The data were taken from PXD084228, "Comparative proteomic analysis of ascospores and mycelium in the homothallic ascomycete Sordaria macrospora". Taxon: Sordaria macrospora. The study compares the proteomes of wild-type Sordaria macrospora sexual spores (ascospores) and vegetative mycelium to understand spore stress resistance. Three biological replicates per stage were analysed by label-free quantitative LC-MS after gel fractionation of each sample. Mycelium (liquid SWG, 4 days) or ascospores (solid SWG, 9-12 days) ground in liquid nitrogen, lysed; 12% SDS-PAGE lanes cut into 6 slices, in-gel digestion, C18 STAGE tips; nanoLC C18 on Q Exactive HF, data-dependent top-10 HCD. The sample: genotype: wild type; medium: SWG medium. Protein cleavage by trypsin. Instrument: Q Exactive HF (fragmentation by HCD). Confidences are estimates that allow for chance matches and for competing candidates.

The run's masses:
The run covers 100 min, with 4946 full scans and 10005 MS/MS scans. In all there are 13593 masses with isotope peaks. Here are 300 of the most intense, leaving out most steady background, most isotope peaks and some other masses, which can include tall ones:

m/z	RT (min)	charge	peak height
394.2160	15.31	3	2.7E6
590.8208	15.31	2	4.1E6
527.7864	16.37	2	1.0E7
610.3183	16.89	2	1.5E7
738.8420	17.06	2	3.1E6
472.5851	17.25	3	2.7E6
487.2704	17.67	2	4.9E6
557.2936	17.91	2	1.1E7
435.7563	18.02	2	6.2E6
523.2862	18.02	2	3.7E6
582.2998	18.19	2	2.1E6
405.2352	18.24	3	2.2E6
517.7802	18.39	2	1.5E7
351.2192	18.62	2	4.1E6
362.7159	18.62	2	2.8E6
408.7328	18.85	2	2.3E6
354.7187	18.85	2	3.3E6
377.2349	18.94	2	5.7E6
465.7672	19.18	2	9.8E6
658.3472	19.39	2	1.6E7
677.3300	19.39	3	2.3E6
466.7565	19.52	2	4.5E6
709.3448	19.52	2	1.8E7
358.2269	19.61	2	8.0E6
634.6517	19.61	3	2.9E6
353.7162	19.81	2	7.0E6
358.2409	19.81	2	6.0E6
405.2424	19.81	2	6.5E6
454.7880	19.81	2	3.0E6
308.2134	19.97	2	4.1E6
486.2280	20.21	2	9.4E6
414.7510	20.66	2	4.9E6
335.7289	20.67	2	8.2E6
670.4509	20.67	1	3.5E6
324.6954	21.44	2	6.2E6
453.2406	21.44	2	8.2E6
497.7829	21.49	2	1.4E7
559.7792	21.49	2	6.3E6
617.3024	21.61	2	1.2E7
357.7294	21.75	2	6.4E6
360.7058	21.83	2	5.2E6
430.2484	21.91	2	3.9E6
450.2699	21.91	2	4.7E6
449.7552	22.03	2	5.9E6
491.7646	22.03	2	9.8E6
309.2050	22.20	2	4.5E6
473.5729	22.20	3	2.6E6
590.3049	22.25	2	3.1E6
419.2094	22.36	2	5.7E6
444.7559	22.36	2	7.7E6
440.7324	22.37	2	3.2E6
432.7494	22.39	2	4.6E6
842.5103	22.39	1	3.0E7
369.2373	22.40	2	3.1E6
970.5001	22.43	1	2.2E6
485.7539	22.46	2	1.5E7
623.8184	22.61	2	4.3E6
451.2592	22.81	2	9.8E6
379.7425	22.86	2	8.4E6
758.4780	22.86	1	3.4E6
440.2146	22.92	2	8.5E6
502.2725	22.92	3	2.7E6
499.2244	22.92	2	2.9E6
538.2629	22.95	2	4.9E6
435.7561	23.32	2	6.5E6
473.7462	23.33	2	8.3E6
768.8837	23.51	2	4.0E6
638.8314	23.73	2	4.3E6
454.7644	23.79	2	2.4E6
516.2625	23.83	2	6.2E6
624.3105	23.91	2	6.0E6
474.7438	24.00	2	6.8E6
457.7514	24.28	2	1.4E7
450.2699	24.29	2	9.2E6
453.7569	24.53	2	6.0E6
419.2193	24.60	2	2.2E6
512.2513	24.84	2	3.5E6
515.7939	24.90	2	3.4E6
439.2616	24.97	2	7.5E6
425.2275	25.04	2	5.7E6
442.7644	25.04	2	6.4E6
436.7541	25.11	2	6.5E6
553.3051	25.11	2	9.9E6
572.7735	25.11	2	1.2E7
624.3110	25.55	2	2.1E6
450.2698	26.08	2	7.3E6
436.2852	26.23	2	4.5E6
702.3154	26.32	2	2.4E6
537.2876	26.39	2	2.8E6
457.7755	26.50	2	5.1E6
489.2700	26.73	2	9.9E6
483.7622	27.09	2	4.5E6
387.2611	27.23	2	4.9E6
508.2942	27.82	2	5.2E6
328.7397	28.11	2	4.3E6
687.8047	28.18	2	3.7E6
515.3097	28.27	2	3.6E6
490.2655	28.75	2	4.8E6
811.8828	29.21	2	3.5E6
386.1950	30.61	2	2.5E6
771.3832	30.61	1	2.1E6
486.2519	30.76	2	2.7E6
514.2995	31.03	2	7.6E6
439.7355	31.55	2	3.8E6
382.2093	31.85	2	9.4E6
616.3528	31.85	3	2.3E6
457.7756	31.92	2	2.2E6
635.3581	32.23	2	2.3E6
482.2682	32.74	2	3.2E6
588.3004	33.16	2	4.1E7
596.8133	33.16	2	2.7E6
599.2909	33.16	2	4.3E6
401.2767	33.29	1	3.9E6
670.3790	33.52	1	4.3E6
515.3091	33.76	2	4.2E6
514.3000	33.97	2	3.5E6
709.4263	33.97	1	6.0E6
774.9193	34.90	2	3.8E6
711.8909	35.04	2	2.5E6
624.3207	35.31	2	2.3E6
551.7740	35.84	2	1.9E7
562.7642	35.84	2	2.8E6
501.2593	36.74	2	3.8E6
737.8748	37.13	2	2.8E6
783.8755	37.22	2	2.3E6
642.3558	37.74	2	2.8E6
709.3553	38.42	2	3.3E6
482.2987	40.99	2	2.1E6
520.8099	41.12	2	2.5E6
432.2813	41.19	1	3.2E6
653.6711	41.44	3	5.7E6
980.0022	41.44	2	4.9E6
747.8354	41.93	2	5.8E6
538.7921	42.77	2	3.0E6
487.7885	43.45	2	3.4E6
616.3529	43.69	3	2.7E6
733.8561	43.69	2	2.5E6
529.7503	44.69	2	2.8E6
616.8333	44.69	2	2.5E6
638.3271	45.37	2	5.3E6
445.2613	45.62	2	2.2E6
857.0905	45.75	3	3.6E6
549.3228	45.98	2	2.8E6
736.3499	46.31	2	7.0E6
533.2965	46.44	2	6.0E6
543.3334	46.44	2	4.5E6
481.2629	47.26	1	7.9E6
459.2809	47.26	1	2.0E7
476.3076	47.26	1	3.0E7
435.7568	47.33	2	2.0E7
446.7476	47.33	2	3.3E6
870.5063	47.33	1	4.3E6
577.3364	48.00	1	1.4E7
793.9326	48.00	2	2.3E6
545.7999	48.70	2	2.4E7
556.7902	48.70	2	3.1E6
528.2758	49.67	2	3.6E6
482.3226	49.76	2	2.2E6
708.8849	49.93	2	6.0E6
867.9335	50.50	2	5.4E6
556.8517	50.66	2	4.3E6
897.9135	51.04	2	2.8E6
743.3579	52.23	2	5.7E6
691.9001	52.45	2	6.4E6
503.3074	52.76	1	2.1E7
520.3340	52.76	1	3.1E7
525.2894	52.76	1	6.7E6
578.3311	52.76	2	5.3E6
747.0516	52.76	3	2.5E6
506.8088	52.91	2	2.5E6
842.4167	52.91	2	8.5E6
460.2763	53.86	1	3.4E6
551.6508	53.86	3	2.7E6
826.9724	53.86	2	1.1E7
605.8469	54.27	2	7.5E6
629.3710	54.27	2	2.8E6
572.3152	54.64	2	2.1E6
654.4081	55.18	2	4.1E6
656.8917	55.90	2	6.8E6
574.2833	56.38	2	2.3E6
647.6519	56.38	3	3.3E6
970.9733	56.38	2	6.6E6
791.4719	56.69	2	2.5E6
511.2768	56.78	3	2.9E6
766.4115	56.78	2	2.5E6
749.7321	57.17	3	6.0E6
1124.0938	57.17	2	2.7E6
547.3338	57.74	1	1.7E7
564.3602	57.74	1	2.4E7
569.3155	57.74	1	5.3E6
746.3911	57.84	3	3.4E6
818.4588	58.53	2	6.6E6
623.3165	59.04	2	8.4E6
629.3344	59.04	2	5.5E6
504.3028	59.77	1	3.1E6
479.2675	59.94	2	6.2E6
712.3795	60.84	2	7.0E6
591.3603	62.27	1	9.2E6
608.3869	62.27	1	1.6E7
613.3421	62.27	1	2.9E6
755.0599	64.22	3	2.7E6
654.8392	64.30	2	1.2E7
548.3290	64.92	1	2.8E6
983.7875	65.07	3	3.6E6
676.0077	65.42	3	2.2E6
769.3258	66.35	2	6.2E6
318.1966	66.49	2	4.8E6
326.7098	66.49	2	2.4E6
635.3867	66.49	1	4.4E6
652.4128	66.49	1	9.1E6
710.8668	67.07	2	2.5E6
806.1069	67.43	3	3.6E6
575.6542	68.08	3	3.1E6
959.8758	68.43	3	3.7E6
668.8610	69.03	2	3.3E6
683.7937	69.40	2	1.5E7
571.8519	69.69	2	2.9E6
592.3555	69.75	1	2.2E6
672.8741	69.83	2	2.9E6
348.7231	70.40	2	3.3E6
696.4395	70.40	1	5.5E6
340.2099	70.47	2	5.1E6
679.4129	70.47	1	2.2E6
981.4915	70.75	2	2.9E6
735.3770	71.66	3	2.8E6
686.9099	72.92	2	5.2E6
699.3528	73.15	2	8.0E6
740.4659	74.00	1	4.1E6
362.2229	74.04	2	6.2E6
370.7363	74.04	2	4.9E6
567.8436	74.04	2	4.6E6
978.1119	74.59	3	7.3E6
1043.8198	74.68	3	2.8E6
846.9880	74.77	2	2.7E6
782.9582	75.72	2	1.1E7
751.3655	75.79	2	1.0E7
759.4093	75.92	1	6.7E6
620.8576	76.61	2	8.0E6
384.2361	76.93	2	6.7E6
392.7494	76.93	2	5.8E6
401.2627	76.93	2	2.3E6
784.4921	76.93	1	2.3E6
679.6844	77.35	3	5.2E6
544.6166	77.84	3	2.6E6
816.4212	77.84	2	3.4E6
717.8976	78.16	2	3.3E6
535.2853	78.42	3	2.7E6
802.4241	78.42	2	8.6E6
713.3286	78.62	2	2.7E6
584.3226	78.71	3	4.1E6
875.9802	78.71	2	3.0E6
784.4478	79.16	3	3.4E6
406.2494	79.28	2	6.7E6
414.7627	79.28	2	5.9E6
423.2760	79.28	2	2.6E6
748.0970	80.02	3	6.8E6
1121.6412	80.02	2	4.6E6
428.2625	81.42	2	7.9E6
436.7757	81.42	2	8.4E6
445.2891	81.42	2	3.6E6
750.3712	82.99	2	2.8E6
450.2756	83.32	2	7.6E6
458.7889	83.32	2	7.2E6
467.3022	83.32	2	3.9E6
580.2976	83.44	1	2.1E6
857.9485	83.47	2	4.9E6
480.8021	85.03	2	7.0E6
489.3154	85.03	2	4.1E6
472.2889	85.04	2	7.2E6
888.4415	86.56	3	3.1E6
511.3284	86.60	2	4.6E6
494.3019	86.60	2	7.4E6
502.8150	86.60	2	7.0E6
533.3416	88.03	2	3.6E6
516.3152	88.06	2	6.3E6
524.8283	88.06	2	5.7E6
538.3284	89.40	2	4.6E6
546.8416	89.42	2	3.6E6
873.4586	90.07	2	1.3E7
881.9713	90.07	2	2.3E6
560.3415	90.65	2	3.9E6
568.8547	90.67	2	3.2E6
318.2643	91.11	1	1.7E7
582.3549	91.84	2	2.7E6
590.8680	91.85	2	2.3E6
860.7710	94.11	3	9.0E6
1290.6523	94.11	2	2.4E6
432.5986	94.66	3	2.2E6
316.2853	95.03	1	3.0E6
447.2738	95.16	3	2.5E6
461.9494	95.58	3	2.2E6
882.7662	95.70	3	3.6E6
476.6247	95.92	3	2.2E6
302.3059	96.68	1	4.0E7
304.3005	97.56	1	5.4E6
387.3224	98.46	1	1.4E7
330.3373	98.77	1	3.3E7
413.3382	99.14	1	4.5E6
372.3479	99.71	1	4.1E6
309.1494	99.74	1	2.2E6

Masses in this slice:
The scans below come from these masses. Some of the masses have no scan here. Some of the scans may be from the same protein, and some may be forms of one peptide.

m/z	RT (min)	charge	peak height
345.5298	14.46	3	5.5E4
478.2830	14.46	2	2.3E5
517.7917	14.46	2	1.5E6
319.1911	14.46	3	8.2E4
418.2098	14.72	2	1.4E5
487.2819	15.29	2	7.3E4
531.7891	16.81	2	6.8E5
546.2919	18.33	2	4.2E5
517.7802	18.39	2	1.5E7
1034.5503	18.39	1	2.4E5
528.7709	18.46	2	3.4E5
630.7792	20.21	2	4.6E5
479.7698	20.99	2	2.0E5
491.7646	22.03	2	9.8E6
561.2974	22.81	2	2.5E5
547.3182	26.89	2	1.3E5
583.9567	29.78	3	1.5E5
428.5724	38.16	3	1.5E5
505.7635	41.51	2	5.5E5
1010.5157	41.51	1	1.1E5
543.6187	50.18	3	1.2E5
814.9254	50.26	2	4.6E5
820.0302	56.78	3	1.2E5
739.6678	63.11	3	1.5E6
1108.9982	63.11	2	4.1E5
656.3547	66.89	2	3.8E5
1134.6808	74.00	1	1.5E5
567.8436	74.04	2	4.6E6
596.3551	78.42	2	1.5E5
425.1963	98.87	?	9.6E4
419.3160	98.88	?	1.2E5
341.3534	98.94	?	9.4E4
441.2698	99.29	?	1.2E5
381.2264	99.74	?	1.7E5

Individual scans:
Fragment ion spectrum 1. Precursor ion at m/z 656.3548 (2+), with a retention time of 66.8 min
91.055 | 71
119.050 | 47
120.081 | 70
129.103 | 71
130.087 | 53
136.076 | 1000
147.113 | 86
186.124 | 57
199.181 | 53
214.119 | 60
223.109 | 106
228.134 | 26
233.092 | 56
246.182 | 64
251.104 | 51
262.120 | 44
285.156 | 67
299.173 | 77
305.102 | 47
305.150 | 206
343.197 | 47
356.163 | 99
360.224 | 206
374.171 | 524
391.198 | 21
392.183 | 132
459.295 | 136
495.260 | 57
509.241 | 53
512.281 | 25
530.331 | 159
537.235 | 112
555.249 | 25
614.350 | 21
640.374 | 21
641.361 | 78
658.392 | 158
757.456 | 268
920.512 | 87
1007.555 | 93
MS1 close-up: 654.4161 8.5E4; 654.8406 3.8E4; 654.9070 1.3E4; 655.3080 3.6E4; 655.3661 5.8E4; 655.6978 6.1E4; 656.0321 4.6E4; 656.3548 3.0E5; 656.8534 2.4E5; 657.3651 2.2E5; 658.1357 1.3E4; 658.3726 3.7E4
Marked peaks:
ion	m/z
y1-H2O	129.103
y1-NH3	130.087
Y immonium	136.076
y1	147.113
internal-VN-CO	186.124
internal-VN	214.119
internal-YS-CO	223.109
internal-VQ	228.134
internal-YS-H2O	233.092
y2	246.182
internal-YS	251.104
internal-AVN	285.156
internal-VQA	299.173
b2	305.150
y3-NH3	343.197
y3	360.224
b3-H2O	374.171
internal-YVQ	391.198
b3	392.183
y4	459.295
y5	530.331
b4-H2O	537.235
b4	555.249
y6-NH3	641.361
y6	658.392
y7	757.456
y8	920.512
y9	1007.555
Possible sequences:
#1 [Formyl]-LYSYVQAVNVK: fairly high
From: 60S ribosomal protein L31 (SMACR_01613, A0A8S9A328)

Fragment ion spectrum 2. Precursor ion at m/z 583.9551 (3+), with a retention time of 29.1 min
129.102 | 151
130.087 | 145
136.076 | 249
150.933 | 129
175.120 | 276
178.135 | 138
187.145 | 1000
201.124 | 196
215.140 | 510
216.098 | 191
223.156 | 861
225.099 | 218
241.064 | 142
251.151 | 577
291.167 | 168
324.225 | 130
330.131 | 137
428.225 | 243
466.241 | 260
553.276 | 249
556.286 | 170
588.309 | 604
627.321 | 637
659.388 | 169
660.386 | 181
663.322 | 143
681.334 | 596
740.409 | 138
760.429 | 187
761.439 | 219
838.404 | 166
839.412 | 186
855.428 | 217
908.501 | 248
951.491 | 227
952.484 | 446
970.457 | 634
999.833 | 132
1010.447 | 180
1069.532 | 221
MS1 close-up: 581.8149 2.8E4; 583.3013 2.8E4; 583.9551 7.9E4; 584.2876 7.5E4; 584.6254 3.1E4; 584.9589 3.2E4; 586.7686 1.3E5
Marked peaks:
ion	m/z
y1-H2O	129.102
y1-NH3	130.087
internal-IS	201.124
internal-SQ	216.098
a2	223.156
internal-HS	225.099
b2	251.151
y3	291.167
internal-VDD	330.131
y4	428.225
b4	466.241
b5	553.276
y5	556.286
y6	627.321
b6-H2O	663.322
b6	681.334
y7	740.409
y8-NH3	838.404
y8	855.428
y9	970.457
b9	1010.447
y10	1069.532
Possible sequences:
#1 HISQSQVDDLAQHSGK: high
From: Uncharacterized protein (SMACR_07131, A0A8S8ZZ52)

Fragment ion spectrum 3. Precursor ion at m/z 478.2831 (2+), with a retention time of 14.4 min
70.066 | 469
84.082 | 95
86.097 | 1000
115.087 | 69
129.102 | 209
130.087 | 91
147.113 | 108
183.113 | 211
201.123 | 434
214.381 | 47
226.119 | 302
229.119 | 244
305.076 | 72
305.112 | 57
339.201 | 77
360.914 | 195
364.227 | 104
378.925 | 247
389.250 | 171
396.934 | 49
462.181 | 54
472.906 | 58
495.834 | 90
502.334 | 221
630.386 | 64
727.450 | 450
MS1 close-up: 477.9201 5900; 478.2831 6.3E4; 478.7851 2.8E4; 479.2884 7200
Marked peaks:
ion	m/z
P immonium	70.066
K-NH3 immonium	84.082
L/I immonium	86.097
y1-H2O	129.102
y1-NH3	130.087
y1	147.113
a2	201.123
internal-PQ	226.119
b2	229.119
internal-PQL	339.201
y6++	364.227
y3	389.250
y4	502.334
y5	630.386
y6	727.450
Possible sequences:
#1 IDPQLNKK: high
From: 60S ribosomal protein L31 (SMACR_01613, A0A8S9A328)

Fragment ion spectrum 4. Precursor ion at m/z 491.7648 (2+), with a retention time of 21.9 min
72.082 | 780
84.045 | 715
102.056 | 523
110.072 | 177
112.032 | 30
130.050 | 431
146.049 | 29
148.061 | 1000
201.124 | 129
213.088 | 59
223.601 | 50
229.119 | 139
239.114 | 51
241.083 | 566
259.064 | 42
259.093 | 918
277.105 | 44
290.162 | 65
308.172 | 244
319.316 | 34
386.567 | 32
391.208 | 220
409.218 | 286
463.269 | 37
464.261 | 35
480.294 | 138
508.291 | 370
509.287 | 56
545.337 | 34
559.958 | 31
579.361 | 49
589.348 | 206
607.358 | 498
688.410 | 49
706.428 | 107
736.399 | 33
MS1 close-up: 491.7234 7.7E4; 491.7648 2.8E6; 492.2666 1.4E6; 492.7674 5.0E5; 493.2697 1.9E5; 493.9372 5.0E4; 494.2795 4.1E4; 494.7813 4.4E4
Marked peaks:
ion	m/z
V immonium	72.082
E-H2O immonium	84.045
E immonium	102.056
H immonium	110.072
y1-H2O	130.050
y1	148.061
internal-TV	201.124
internal-VE	229.119
internal-HT	239.114
y2-H2O	259.093
y2	277.105
b3-H2O	290.162
b3	308.172
b4-H2O	391.208
b4	409.218
a5	480.294
b5	508.291
a6	579.361
b6-H2O	589.348
b6	607.358
b7-H2O	688.410
b7	706.428
Possible sequences:
#1 GLHTVVVEE: high
From: 60S ribosomal protein L31 (SMACR_01613, A0A8S9A328)

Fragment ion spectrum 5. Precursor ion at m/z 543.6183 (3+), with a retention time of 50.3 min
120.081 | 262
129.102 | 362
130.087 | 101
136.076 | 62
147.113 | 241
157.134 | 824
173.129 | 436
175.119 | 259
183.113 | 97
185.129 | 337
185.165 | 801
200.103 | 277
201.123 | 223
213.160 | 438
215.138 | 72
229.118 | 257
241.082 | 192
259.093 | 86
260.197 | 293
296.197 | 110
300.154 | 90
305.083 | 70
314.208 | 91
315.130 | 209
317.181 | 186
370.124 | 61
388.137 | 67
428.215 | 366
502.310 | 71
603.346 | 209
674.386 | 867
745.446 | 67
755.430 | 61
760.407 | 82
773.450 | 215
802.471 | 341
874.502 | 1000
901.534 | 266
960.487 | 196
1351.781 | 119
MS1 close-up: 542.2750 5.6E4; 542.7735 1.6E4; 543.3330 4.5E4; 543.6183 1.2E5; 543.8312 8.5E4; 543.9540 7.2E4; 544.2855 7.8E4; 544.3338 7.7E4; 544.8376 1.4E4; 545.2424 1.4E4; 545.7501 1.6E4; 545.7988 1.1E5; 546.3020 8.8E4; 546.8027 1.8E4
Marked peaks:
ion	m/z
y1-H2O	129.102
y1-NH3	130.087
y1	147.113
a2	201.123
b2	229.118
y2	260.197
b3	300.154
b4	428.215
y6	760.407
y8	960.487
Possible sequences:
#1 IDAQIQAEEEEILK: high
From: Uncharacterized protein (SMACR_05766, A0A8S8ZQQ4)
Probably mixed in: LVTVATLVDR/2 at m/z 543.83, with y1 175.119, b2 213.160, b3 314.208, y5 603.346, y6 674.386, y7 773.450, y8 874.502

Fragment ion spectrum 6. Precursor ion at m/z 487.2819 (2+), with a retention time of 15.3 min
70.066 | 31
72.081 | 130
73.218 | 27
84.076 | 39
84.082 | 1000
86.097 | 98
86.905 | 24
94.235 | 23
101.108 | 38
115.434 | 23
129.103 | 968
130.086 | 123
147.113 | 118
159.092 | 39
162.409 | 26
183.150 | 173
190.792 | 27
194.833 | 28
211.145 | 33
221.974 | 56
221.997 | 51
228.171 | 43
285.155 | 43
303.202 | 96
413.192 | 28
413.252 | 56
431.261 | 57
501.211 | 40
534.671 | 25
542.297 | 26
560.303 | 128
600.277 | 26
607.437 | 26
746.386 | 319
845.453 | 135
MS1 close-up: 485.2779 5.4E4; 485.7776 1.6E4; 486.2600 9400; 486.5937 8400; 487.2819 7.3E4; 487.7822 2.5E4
Marked peaks:
ion	m/z
V immonium	72.081
K-NH3 immonium	84.082
a1	101.108
y1-H2O	129.103
y1-NH3	130.086
y1	147.113
W immonium	159.092
b2-NH3	211.145
b2	228.171
internal-QGV	285.155
y3	303.202
y4-H2O	413.252
y4	431.261
internal-WEQG	501.211
y5-H2O	542.297
y5	560.303
y6	746.386
y7	845.453
Possible sequences:
#1 KVWEQGVK: fairly high
From: 60S ribosomal protein L31 (SMACR_01613, A0A8S9A328)

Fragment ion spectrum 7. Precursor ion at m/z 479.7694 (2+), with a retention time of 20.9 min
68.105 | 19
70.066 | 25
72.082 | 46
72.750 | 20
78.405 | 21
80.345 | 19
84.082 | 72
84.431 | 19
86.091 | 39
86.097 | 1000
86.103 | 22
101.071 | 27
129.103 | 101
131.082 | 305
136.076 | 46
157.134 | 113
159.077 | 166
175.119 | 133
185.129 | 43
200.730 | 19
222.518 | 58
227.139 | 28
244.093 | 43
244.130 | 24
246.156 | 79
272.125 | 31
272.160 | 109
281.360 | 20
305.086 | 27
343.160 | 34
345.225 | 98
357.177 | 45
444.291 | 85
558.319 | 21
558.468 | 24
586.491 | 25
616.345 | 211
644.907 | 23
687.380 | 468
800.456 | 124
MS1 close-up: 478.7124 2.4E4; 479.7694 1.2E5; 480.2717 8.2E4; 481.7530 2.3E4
Marked peaks:
ion	m/z
V immonium	72.082
L/I immonium	86.097
a2	131.082
internal-AI-CO	157.134
b2	159.077
y1	175.119
internal-AI	185.129
internal-AD[Carbamidomethyl]	244.093
internal-D[Carbamidomethyl]V-CO	244.130
y2	246.156
internal-D[Carbamidomethyl]V	272.125
b3	272.160
internal-AD[Carbamidomethyl]V	343.160
y3	345.225
internal-IAD[Carbamidomethyl]	357.177
y4	444.291
y5	616.345
y6	687.380
y7	800.456
Possible sequences:
#1 SAIAD[Carbamidomethyl]VVAR: fairly high
From: 60S ribosomal protein L31 (SMACR_01613, A0A8S9A328)

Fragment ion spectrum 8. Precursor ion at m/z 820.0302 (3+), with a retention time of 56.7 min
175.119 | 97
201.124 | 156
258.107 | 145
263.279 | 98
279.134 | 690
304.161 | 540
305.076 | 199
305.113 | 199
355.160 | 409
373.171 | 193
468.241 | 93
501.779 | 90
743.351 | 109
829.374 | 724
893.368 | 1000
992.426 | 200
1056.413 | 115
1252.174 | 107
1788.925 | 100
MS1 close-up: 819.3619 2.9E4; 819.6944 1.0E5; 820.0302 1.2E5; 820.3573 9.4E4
Marked peaks:
ion	m/z
y1	175.119
internal-AAD	258.107
y2	304.161
b4-H2O	355.160
b4	373.171
b5-H2O	468.241
b8	743.351
y7	893.368
y8-CH4SO	992.426
Possible sequences:
#1 AAETIAADIDSDLDYPTEM[Oxidation]DER at M+1: fairly high
From: Uncharacterized protein (SMACR_08987, A0A8S9A3D3)

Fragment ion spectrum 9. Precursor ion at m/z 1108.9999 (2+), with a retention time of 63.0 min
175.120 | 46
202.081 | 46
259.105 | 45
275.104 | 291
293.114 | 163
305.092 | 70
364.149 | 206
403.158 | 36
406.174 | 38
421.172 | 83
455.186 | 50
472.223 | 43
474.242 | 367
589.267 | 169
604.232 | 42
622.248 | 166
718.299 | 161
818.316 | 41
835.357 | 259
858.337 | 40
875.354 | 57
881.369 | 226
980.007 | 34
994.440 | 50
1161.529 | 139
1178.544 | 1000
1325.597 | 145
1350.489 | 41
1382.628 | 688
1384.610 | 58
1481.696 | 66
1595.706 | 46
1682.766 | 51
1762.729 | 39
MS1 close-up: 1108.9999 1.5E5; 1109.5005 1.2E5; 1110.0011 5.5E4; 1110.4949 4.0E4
Marked peaks:
ion	m/z
y1	175.120
internal-NS	202.081
b2-H2O	275.104
b2	293.114
b3	364.149
b4-H2O	403.158
internal-YAGN	406.174
b4	421.172
y4	474.242
y5	589.267
b6-H2O	604.232
b6	622.248
y6	718.299
b8-NH3	818.316
b8	835.357
b9-NH3	875.354
y7	881.369
y8	994.440
y10-NH3	1161.529
y10	1178.544
y11	1325.597
y12	1382.628
y13	1481.696
y15	1682.766
Possible sequences:
#1 [Acetyl]-SYAGNSNVGFPSIYEDGNQR: high
From: Uncharacterized protein (SMACR_07131, A0A8S8ZZ52)

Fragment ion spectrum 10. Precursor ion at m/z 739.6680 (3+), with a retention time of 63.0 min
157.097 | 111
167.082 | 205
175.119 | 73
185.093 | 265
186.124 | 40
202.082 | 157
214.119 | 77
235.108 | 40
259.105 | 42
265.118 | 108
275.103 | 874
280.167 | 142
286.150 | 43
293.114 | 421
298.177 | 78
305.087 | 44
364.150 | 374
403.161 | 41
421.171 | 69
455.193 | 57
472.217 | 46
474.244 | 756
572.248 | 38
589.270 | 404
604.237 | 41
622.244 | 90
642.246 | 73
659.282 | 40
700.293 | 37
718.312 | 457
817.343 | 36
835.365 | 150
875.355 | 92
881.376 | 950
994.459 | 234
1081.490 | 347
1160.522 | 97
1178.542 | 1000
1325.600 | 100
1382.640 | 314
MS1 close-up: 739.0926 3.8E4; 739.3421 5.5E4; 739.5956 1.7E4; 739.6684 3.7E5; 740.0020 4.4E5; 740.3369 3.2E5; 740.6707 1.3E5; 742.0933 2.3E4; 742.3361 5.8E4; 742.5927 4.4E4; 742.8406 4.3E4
Same neutral mass as scan 9, in a different charge state and at about the same time. Recurring here: that scan's y4, y5, y6, y7, y8, y10, y11 and y12.
Marked peaks:
ion	m/z
internal-VG	157.097
internal-PS-H2O	167.082
y1	175.119
internal-PS	185.093
internal-NV-CO	186.124
internal-NS	202.082
internal-NV	214.119
internal-YA	235.108
internal-GNS	259.105
a2	265.118
b2-H2O	275.103
internal-PSI-H2O	280.167
y2-NH3	286.150
b2	293.114
internal-PSI	298.177
b3	364.150
b4-H2O	403.161
b4	421.171
y4	474.244
y5-NH3	572.248
y5	589.270
b6-H2O	604.237
b6	622.244
y6-H2O	700.293
y6	718.312
b8-H2O	817.343
b8	835.365
b9-NH3	875.355
y7	881.376
y8	994.459
y9	1081.490
y10-H2O	1160.522
y10	1178.542
y11	1325.600
y12	1382.640
Possible sequences:
#1 [Acetyl]-SYAGNSNVGFPSIYEDGNQR: high
From: Uncharacterized protein (SMACR_07131, A0A8S8ZZ52)

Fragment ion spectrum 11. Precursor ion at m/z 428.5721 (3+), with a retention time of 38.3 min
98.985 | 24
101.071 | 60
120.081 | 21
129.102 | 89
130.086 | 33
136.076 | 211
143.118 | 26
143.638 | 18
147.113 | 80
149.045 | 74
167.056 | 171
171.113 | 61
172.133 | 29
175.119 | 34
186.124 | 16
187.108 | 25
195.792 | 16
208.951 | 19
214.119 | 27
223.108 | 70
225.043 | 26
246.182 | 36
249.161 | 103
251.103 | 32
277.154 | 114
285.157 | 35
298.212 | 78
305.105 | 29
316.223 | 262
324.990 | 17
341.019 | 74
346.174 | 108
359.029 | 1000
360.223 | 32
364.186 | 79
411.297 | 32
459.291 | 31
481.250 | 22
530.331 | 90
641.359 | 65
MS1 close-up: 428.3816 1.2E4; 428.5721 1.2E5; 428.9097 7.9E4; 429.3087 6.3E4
Compared with scan 1, this peptide measures about 28.00 Da lighter. Shared peaks include that scan's y1, y2, y3, y4 and y5. Moved by the same mass: scan 1's b2 to 277.154, b3 to 364.186.
Marked peaks:
ion	m/z
Q immonium	101.071
y1-H2O	129.102
y1-NH3	130.086
Y immonium	136.076
y1	147.113
y2	246.182
a2	249.161
b2	277.154
internal-AVN	285.157
b3-H2O	346.174
y3	360.223
b3	364.186
y4	459.291
y5	530.331
y6-NH3	641.359
Possible sequences:
#1 LYSYVQAVNVK: high
From: 60S ribosomal protein L31 (SMACR_01613, A0A8S9A328)

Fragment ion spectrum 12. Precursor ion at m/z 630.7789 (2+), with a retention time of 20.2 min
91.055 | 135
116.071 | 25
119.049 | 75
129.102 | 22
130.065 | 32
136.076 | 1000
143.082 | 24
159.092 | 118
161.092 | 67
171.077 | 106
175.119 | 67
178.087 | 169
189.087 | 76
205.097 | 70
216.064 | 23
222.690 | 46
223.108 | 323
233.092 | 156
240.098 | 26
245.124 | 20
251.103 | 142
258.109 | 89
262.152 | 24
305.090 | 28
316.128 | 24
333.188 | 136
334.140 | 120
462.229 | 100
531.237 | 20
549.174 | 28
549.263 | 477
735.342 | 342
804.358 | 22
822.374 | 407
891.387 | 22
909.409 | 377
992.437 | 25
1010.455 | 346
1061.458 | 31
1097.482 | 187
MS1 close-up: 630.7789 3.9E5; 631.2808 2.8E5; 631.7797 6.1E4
Marked peaks:
ion	m/z
Y immonium	136.076
W immonium	159.092
internal-ST-CO	161.092
internal-ST-H2O	171.077
y1	175.119
internal-ST	189.087
a2	223.108
b2-H2O	233.092
y2-NH3	245.124
b2	251.103
y2	262.152
y3	333.188
b3-H2O	334.140
y4	462.229
y5	549.263
y6	735.342
y7-H2O	804.358
y7	822.374
y8-H2O	891.387
y8	909.409
y9-H2O	992.437
y9	1010.455
y10	1097.482
Possible sequences:
#1 YSTSSWSEASR: high
From: Uncharacterized protein (SMACR_08987, A0A8S9A3D3)

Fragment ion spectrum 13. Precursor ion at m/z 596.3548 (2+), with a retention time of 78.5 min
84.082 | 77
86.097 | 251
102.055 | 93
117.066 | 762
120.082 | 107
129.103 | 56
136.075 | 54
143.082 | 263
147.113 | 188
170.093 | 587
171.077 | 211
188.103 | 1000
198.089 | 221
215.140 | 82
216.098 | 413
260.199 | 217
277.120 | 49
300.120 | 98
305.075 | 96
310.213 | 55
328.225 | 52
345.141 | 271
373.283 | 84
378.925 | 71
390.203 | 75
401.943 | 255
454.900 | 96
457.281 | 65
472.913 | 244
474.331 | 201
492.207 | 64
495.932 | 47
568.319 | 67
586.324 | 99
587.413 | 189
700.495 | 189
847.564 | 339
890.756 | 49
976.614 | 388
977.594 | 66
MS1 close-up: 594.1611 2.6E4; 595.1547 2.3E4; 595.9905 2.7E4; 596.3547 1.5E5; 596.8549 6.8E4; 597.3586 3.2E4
Marked peaks:
ion	m/z
K-NH3 immonium	84.082
L/I immonium	86.097
E immonium	102.055
a1	117.066
F immonium	120.082
y1-H2O	129.103
y1	147.113
a2	188.103
b2-H2O	198.089
internal-LT	215.140
b2	216.098
y2	260.199
internal-EF	277.120
internal-LLT-H2O	310.213
internal-LLT	328.225
b3	345.141
y3	373.283
internal-EFL	390.203
y4	474.331
b4	492.207
y5	587.413
y6	700.495
y7	847.564
y8	976.614
Possible sequences:
#1 [Carbamidomethyl]-SAEFLLTLLK: medium
From: Large ribosomal subunit protein uL22 (SMACR_02562, A0A8S8ZDH9), if the peptide is right

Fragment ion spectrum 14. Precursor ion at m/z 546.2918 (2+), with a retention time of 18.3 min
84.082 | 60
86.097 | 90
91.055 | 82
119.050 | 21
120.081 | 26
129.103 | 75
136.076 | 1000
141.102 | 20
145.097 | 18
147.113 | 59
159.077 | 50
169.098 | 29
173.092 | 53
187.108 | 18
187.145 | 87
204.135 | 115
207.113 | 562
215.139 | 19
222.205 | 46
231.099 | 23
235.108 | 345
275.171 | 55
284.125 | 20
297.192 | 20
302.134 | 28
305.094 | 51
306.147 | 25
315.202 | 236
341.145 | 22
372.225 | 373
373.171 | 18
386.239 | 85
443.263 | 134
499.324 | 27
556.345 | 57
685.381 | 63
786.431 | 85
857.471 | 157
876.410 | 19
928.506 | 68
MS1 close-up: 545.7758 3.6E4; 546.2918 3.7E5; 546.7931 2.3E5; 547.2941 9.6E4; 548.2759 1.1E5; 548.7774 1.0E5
Marked peaks:
ion	m/z
K-NH3 immonium	84.082
L/I immonium	86.097
y1-H2O	129.103
Y immonium	136.076
internal-AP-CO	141.102
internal-AT-CO	145.097
y1	147.113
internal-AP	169.098
internal-AT	173.092
a2	207.113
b2	235.108
y3-H2O	297.192
b3	306.147
y3	315.202
y4	386.239
y5	499.324
y6	685.381
y7	786.431
y8	857.471
y9	928.506
Possible sequences:
#1 YAATE[Carbamidomethyl]IAPAK: low
#2 YAATEIAPAK[Carbamidomethyl]: very low
From: Large ribosomal subunit protein uL22 (SMACR_02562, A0A8S8ZDH9), if the peptide is right

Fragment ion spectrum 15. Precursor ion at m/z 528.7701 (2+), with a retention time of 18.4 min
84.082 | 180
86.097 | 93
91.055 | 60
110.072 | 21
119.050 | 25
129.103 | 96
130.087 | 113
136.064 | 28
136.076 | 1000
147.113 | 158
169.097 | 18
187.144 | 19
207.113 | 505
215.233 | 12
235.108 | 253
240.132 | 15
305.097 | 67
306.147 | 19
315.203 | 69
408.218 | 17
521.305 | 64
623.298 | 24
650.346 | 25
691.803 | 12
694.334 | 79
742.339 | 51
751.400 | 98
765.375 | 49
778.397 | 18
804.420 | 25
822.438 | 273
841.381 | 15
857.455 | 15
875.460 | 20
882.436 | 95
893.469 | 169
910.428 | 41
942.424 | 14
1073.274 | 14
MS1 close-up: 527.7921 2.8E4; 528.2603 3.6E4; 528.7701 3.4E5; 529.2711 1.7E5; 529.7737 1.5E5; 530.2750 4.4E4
Marked peaks: no ion series assigned
Possible sequences: unassigned

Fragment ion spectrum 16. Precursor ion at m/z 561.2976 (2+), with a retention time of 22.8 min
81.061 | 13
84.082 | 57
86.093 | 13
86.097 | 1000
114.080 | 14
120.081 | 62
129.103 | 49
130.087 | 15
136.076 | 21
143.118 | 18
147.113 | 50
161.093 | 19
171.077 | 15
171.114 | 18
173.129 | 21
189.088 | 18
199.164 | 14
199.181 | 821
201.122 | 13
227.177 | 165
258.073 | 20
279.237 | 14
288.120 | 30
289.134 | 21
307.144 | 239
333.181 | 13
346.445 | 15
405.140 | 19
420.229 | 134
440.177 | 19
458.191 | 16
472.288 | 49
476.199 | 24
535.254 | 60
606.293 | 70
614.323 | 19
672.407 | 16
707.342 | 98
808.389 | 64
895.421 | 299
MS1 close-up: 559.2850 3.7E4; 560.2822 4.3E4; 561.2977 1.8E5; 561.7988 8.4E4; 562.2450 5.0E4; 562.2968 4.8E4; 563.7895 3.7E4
Marked peaks:
ion	m/z
K-NH3 immonium	84.082
L/I immonium	86.097
y1-H2O	129.103
y1-NH3	130.087
y1	147.113
internal-ST-CO	161.093
internal-ST-H2O	171.077
internal-IS-CO	173.129
internal-ST	189.088
a2	199.181
internal-IS	201.122
b2	227.177
internal-TAD	288.120
y2-H2O	289.134
y2	307.144
y3	420.229
y4	535.254
y5	606.293
y6	707.342
y7	808.389
y8	895.421
Possible sequences:
#1 LISTTADLC[Carbamidomethyl]K: high
From: Phosphatidylglycerol/phosphatidylinositol transfer protein (SMACR_01756, A0A8S9A4E4)

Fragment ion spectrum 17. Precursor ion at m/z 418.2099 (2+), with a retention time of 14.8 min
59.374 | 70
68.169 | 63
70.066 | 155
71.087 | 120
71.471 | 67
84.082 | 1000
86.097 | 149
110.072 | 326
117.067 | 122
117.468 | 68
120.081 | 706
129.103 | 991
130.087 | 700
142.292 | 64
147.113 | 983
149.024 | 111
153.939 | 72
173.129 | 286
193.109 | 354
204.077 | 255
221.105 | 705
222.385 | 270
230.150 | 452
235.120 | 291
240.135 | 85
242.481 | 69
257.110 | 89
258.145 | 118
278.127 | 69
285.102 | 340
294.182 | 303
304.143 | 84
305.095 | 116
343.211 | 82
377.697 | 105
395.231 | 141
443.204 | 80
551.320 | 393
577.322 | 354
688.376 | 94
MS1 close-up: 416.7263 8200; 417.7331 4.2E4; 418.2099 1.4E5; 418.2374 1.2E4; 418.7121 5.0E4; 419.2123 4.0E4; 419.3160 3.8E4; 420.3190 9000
Marked peaks:
ion	m/z
K-NH3 immonium	84.082
H immonium	110.072
F immonium	120.081
y1-H2O	129.103
y1-NH3	130.087
y1	147.113
b2-CH4SO	221.105
internal-GVT-H2O	240.135
a2	257.110
internal-GVT	258.145
b3-CH4SO	278.127
b2	285.102
y2	294.182
y3	395.231
y5	551.320
y6	688.376
Possible sequences:
#1 M[Oxidation]HGVTFK: high
From: 60S ribosomal protein L31 (SMACR_01613, A0A8S9A328)

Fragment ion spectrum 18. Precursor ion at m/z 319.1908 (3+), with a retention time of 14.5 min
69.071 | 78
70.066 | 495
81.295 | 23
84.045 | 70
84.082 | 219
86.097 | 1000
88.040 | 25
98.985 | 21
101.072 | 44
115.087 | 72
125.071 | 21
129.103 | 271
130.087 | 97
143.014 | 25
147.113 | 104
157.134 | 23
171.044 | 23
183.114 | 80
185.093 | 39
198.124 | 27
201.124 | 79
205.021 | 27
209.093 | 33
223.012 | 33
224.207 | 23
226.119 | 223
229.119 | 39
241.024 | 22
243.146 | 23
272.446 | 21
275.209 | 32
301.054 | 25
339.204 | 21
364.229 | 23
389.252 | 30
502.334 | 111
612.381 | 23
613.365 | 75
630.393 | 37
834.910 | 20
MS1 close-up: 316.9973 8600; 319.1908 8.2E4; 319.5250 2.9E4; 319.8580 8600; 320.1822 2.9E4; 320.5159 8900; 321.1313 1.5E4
Same neutral mass as scan 3, at another charge and at about the same time. Shared peaks include that scan's b2, y1, y3, y4, y5 and y6++.
Marked peaks:
ion	m/z
P immonium	70.066
Q-NH3 immonium	84.045
K-NH3 immonium	84.082
L/I immonium	86.097
D immonium	88.040
Q immonium	101.072
y1-H2O	129.103
y1-NH3	130.087
y1	147.113
internal-PQ-CO	198.124
a2	201.124
internal-PQ	226.119
b2	229.119
internal-NK	243.146
y2	275.209
internal-PQL	339.204
y6++	364.229
y3	389.252
y4	502.334
y5-NH3	613.365
y5	630.393
Possible sequences:
#1 IDPQLNKK: high
From: 60S ribosomal protein L31 (SMACR_01613, A0A8S9A328)

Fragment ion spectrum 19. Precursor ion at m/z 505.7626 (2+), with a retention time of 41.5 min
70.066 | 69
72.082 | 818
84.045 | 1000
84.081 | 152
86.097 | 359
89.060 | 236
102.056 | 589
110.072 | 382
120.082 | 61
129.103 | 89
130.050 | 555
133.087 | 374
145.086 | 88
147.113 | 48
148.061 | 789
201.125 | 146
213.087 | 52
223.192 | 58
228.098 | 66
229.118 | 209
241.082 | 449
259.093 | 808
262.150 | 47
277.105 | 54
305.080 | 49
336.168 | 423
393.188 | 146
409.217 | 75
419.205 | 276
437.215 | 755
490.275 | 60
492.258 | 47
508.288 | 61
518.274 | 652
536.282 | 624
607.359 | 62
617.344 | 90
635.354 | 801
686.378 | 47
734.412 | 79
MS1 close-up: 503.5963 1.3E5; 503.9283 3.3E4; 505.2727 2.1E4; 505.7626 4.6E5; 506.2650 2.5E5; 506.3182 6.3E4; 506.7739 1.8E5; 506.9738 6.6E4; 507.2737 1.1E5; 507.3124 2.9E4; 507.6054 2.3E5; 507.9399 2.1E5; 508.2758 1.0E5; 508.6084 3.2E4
Against scan 4, this peptide measures about 28.00 Da heavier. The peaks in common include scan 4's y1 and y2. Moved by the same mass: scan 4's b3 to 336.168, b4 to 437.215, b5 to 536.282, b6 to 635.354, b7 to 734.412.
Marked peaks:
ion	m/z
V immonium	72.082
E-H2O immonium	84.045
L/I immonium	86.097
E immonium	102.056
H immonium	110.072
y1-H2O	130.050
y1	148.061
internal-TV	201.125
internal-VE	229.118
y2-H2O	259.093
y2	277.105
b3	336.168
b4-H2O	419.205
b4	437.215
a5	508.288
b5-H2O	518.274
b5	536.282
a6	607.359
b6-H2O	617.344
b6	635.354
b7	734.412
Possible sequences:
#1 [Formyl]-GLHTVVVEE: fairly high
From: 60S ribosomal protein L31 (SMACR_01613, A0A8S9A328)

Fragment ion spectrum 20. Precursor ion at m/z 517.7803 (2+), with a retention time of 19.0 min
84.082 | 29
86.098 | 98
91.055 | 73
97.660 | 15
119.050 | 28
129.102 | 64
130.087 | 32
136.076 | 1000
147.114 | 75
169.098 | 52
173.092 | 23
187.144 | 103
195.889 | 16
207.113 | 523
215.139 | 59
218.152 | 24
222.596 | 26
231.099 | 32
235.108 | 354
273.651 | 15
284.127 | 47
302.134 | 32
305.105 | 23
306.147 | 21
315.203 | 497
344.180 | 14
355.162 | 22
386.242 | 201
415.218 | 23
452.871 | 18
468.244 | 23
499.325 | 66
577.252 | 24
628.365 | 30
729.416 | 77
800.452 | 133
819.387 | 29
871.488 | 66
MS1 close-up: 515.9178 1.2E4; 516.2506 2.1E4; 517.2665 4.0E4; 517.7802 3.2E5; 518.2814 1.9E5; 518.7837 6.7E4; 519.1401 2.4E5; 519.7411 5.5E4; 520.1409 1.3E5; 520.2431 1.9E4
Marked peaks:
ion	m/z
K-NH3 immonium	84.082
L/I immonium	86.098
y1-H2O	129.102
y1-NH3	130.087
Y immonium	136.076
y1	147.114
internal-AP	169.098
internal-AT	173.092
a2	207.113
y2	218.152
internal-TE	231.099
b2	235.108
internal-ATE-H2O	284.127
internal-ATE	302.134
b3	306.147
y3	315.203
internal-TEI	344.180
y4	386.242
internal-ATEI	415.218
y5	499.325
y6	628.365
y7	729.416
y8	800.452
y9	871.488
Possible sequences:
#1 YAATEIAPAK: high
From: Large ribosomal subunit protein uL22 (SMACR_02562, A0A8S8ZDH9)

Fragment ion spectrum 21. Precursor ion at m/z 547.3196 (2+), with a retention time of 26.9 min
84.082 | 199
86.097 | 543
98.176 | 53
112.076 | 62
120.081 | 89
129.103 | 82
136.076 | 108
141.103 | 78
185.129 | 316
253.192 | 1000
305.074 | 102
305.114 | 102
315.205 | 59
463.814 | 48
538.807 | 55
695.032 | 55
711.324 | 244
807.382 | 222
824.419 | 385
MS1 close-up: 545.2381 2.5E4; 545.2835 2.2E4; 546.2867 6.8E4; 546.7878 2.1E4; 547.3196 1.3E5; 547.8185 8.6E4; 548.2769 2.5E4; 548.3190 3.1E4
Marked peaks: no ion series assigned
Possible sequences: no reliable match

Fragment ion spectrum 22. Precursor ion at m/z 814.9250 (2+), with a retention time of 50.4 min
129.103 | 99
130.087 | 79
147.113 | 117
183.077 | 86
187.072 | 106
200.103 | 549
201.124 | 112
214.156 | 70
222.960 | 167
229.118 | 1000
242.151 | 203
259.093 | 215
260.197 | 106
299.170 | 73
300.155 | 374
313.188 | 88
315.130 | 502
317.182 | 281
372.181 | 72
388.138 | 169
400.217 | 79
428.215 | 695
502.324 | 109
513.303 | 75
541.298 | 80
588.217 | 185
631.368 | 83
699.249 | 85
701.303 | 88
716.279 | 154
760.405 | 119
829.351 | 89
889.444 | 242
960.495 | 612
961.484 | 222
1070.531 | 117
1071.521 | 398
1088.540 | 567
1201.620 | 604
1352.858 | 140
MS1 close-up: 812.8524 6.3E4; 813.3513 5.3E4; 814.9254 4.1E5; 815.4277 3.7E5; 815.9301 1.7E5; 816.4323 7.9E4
Same neutral mass as scan 5, at another charge and at about the same time. Recurring here: that scan's b2, b3, b4, y1, y2, y6 and y8.
Marked peaks:
ion	m/z
y1-H2O	129.103
y1-NH3	130.087
y1	147.113
internal-DA	187.072
internal-AQ	200.103
a2	201.124
internal-QI-CO	214.156
b2	229.118
internal-QI	242.151
internal-EE	259.093
y2	260.197
b3	300.155
internal-AQI	313.188
internal-DAQ	315.130
internal-EEE	388.138
a4	400.217
b4	428.215
y4	502.324
a5	513.303
b5	541.298
y5	631.368
y6	760.405
y7	889.444
y8	960.495
y9-H2O	1070.531
y9-NH3	1071.521
y9	1088.540
y10	1201.620
Possible sequences:
#1 IDAQIQAEEEEILK: high
From: Uncharacterized protein (SMACR_05766, A0A8S8ZQQ4)

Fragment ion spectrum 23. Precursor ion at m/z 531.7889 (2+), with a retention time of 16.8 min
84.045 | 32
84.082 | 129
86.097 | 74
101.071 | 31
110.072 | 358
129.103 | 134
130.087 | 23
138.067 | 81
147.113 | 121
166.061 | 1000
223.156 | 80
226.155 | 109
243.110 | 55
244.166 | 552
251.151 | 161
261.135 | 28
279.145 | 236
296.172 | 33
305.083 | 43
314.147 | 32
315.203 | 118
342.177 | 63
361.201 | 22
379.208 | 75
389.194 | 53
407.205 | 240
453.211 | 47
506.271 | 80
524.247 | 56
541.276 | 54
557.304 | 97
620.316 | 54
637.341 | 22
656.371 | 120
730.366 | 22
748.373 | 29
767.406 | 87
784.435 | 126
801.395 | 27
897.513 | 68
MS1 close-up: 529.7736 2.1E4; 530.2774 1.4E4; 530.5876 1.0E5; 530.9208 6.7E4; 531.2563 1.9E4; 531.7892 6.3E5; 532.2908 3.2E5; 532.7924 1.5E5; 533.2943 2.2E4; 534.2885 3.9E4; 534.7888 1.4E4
Marked peaks:
ion	m/z
Q-NH3 immonium	84.045
K-NH3 immonium	84.082
L/I immonium	86.097
Q immonium	101.071
H immonium	110.072
y1-H2O	129.103
y1-NH3	130.087
a1	138.067
y1	147.113
b1	166.061
y2-H2O	226.155
internal-NQ	243.110
y2	244.166
a2	251.151
b2-H2O	261.135
b2	279.145
internal-NQA	314.147
y3	315.203
internal-QVN	342.177
a3	379.208
b3-H2O	389.194
b3	407.205
b4	506.271
y5	557.304
b5	620.316
y6	656.371
b6-H2O	730.366
b6	748.373
y7-NH3	767.406
y7	784.435
b7-H2O	801.395
y8	897.513
Possible sequences:
#1 [Formyl]-HIQVNQAPK: fairly high
From: Large ribosomal subunit protein uL22 (SMACR_02562, A0A8S8ZDH9)

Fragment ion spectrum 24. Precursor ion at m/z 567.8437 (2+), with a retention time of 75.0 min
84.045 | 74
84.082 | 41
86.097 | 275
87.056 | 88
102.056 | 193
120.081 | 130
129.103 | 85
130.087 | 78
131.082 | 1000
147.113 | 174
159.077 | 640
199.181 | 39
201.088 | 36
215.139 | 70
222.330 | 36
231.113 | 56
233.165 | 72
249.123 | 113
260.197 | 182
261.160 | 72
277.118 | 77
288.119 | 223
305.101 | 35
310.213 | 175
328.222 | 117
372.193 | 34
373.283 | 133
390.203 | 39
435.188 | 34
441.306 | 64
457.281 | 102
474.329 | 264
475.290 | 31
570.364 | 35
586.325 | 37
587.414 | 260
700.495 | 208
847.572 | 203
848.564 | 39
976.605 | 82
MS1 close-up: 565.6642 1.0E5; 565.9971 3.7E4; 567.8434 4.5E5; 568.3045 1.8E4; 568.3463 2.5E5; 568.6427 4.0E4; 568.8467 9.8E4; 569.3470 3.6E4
Marked peaks:
ion	m/z
E-H2O immonium	84.045
K-NH3 immonium	84.082
L/I immonium	86.097
E immonium	102.056
F immonium	120.081
y1-H2O	129.103
y1-NH3	130.087
a2	131.082
y1	147.113
b2	159.077
internal-AE	201.088
internal-LT	215.139
internal-FL-CO	233.165
internal-EF-CO	249.123
y2	260.197
internal-FL	261.160
internal-EF	277.118
b3	288.119
internal-LLT-H2O	310.213
internal-LLT	328.222
internal-EFL-H2O	372.193
y3	373.283
internal-EFL	390.203
b4	435.188
internal-LLTL	441.306
y4	474.329
internal-FLLT	475.290
y5	587.414
y6	700.495
y7	847.572
y8	976.605
Possible sequences:
#1 SAEFLLTLLK: high
From: Large ribosomal subunit protein uL22 (SMACR_02562, A0A8S8ZDH9)

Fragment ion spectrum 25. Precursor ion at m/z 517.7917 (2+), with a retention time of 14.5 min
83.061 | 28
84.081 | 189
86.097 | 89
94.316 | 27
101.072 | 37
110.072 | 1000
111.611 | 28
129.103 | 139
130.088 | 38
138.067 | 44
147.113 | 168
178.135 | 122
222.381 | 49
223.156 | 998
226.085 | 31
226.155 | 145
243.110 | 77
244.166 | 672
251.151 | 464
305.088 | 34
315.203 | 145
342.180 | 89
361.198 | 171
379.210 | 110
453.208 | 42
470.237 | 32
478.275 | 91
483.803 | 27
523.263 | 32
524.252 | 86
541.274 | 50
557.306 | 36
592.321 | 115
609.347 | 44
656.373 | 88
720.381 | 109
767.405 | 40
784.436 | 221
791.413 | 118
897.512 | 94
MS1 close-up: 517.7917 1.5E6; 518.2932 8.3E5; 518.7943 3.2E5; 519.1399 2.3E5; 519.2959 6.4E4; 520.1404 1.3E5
Compared with scan 23, this peptide measures about 27.99 Da lighter. Recurring here: that scan's y1, y2, y3, y5, y6, y7 and y8. Shifted by that mass: that scan's b2 to 251.151, b3 to 379.210, b4 to 478.275, b5 to 592.321, b6 to 720.381.
Marked peaks:
ion	m/z
K-NH3 immonium	84.081
L/I immonium	86.097
Q immonium	101.072
H immonium	110.072
y1-H2O	129.103
y1-NH3	130.088
y1	147.113
a2	223.156
y2-H2O	226.155
internal-NQ	243.110
y2	244.166
b2	251.151
y3	315.203
internal-QVN	342.180
b3-H2O	361.198
b3	379.210
internal-QVNQ	470.237
b4	478.275
y5	557.306
b5	592.321
y6	656.373
b6	720.381
y7-NH3	767.405
y7	784.436
b7	791.413
y8	897.512
Possible sequences:
#1 HIQVNQAPK: high
From: Large ribosomal subunit protein uL22 (SMACR_02562, A0A8S8ZDH9)

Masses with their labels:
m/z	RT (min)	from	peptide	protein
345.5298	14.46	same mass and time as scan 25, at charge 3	HIQVNQAPK	Large ribosomal subunit protein uL22 (A0A8S8ZDH9)
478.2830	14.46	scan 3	IDPQLNKK	60S ribosomal protein L31 (A0A8S9A328)
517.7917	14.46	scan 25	HIQVNQAPK	Large ribosomal subunit protein uL22 (A0A8S8ZDH9)
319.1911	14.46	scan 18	IDPQLNKK	60S ribosomal protein L31 (A0A8S9A328)
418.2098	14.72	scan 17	M[Oxidation]HGVTFK	60S ribosomal protein L31 (A0A8S9A328)
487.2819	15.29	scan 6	KVWEQGVK	60S ribosomal protein L31 (A0A8S9A328)
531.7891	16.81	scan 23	[Formyl]-HIQVNQAPK	Large ribosomal subunit protein uL22 (A0A8S8ZDH9)
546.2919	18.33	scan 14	YAATE[Carbamidomethyl]IAPAK (uncertain)	Large ribosomal subunit protein uL22 (A0A8S8ZDH9), if the peptide is right
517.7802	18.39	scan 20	YAATEIAPAK	Large ribosomal subunit protein uL22 (A0A8S8ZDH9)
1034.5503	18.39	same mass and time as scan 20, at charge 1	YAATEIAPAK	Large ribosomal subunit protein uL22 (A0A8S8ZDH9)
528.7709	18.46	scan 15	unlabelled	-
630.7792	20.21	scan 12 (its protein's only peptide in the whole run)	YSTSSWSEASR	Uncharacterized protein (A0A8S9A3D3) (rests on one peptide)
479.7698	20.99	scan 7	SAIAD[Carbamidomethyl]VVAR	60S ribosomal protein L31 (A0A8S9A328)
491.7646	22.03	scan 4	GLHTVVVEE	60S ribosomal protein L31 (A0A8S9A328)
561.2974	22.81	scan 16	LISTTADLC[Carbamidomethyl]K	Phosphatidylglycerol/phosphatidylinositol transfer protein (A0A8S9A4E4)
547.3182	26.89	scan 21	unlabelled	-
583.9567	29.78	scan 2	HISQSQVDDLAQHSGK	Uncharacterized protein (A0A8S8ZZ52)
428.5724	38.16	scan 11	LYSYVQAVNVK	60S ribosomal protein L31 (A0A8S9A328)
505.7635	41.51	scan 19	[Formyl]-GLHTVVVEE	60S ribosomal protein L31 (A0A8S9A328)
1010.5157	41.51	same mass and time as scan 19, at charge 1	[Formyl]-GLHTVVVEE	60S ribosomal protein L31 (A0A8S9A328)
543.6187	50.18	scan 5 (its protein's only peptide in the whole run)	IDAQIQAEEEEILK	Uncharacterized protein (A0A8S8ZQQ4) (rests on one peptide)
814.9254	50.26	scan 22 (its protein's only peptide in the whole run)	IDAQIQAEEEEILK	Uncharacterized protein (A0A8S8ZQQ4) (rests on one peptide)
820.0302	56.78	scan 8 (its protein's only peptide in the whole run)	AAETIAADIDSDLDYPTEM[Oxidation]DER at M+1	Uncharacterized protein (A0A8S9A3D3) (rests on one peptide)
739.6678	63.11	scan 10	[Acetyl]-SYAGNSNVGFPSIYEDGNQR	Uncharacterized protein (A0A8S8ZZ52)
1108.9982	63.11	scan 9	[Acetyl]-SYAGNSNVGFPSIYEDGNQR	Uncharacterized protein (A0A8S8ZZ52)
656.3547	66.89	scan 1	[Formyl]-LYSYVQAVNVK	60S ribosomal protein L31 (A0A8S9A328)
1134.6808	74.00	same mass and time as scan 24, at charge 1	SAEFLLTLLK	Large ribosomal subunit protein uL22 (A0A8S8ZDH9)
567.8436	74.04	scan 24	SAEFLLTLLK	Large ribosomal subunit protein uL22 (A0A8S8ZDH9)
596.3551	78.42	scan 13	[Carbamidomethyl]-SAEFLLTLLK (uncertain)	Large ribosomal subunit protein uL22 (A0A8S8ZDH9), if the peptide is right
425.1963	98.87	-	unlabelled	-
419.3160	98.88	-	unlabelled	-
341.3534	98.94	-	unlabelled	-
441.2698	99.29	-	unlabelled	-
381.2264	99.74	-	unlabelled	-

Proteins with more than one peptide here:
- Scans 1, 3, 4, 6, 7, 11, 17, 18 and 19: 6 peptides of 60S ribosomal protein L31 (SMACR_01613, A0A8S9A328). These scans cover residues 13-21, 31-37, 62-76, 100-110 and 114-122 of its 122 residues.
- Scans 2, 9 and 10: 2 peptides of Uncharacterized protein (SMACR_07131, A0A8S8ZZ52). These scans cover residues 2-37 of its 106 residues.
- Scans 8 and 12: 2 peptides of Uncharacterized protein (SMACR_08987, A0A8S9A3D3). These scans cover residues 43-75 of its 196 residues.
- Scans 20, 23, 24 and 25: 3 peptides of Large ribosomal subunit protein uL22 (SMACR_02562, A0A8S8ZDH9). These scans cover residues 4-13, 87-96 and 116-124 of its 186 residues. Scans 13 and 14 may belong here too.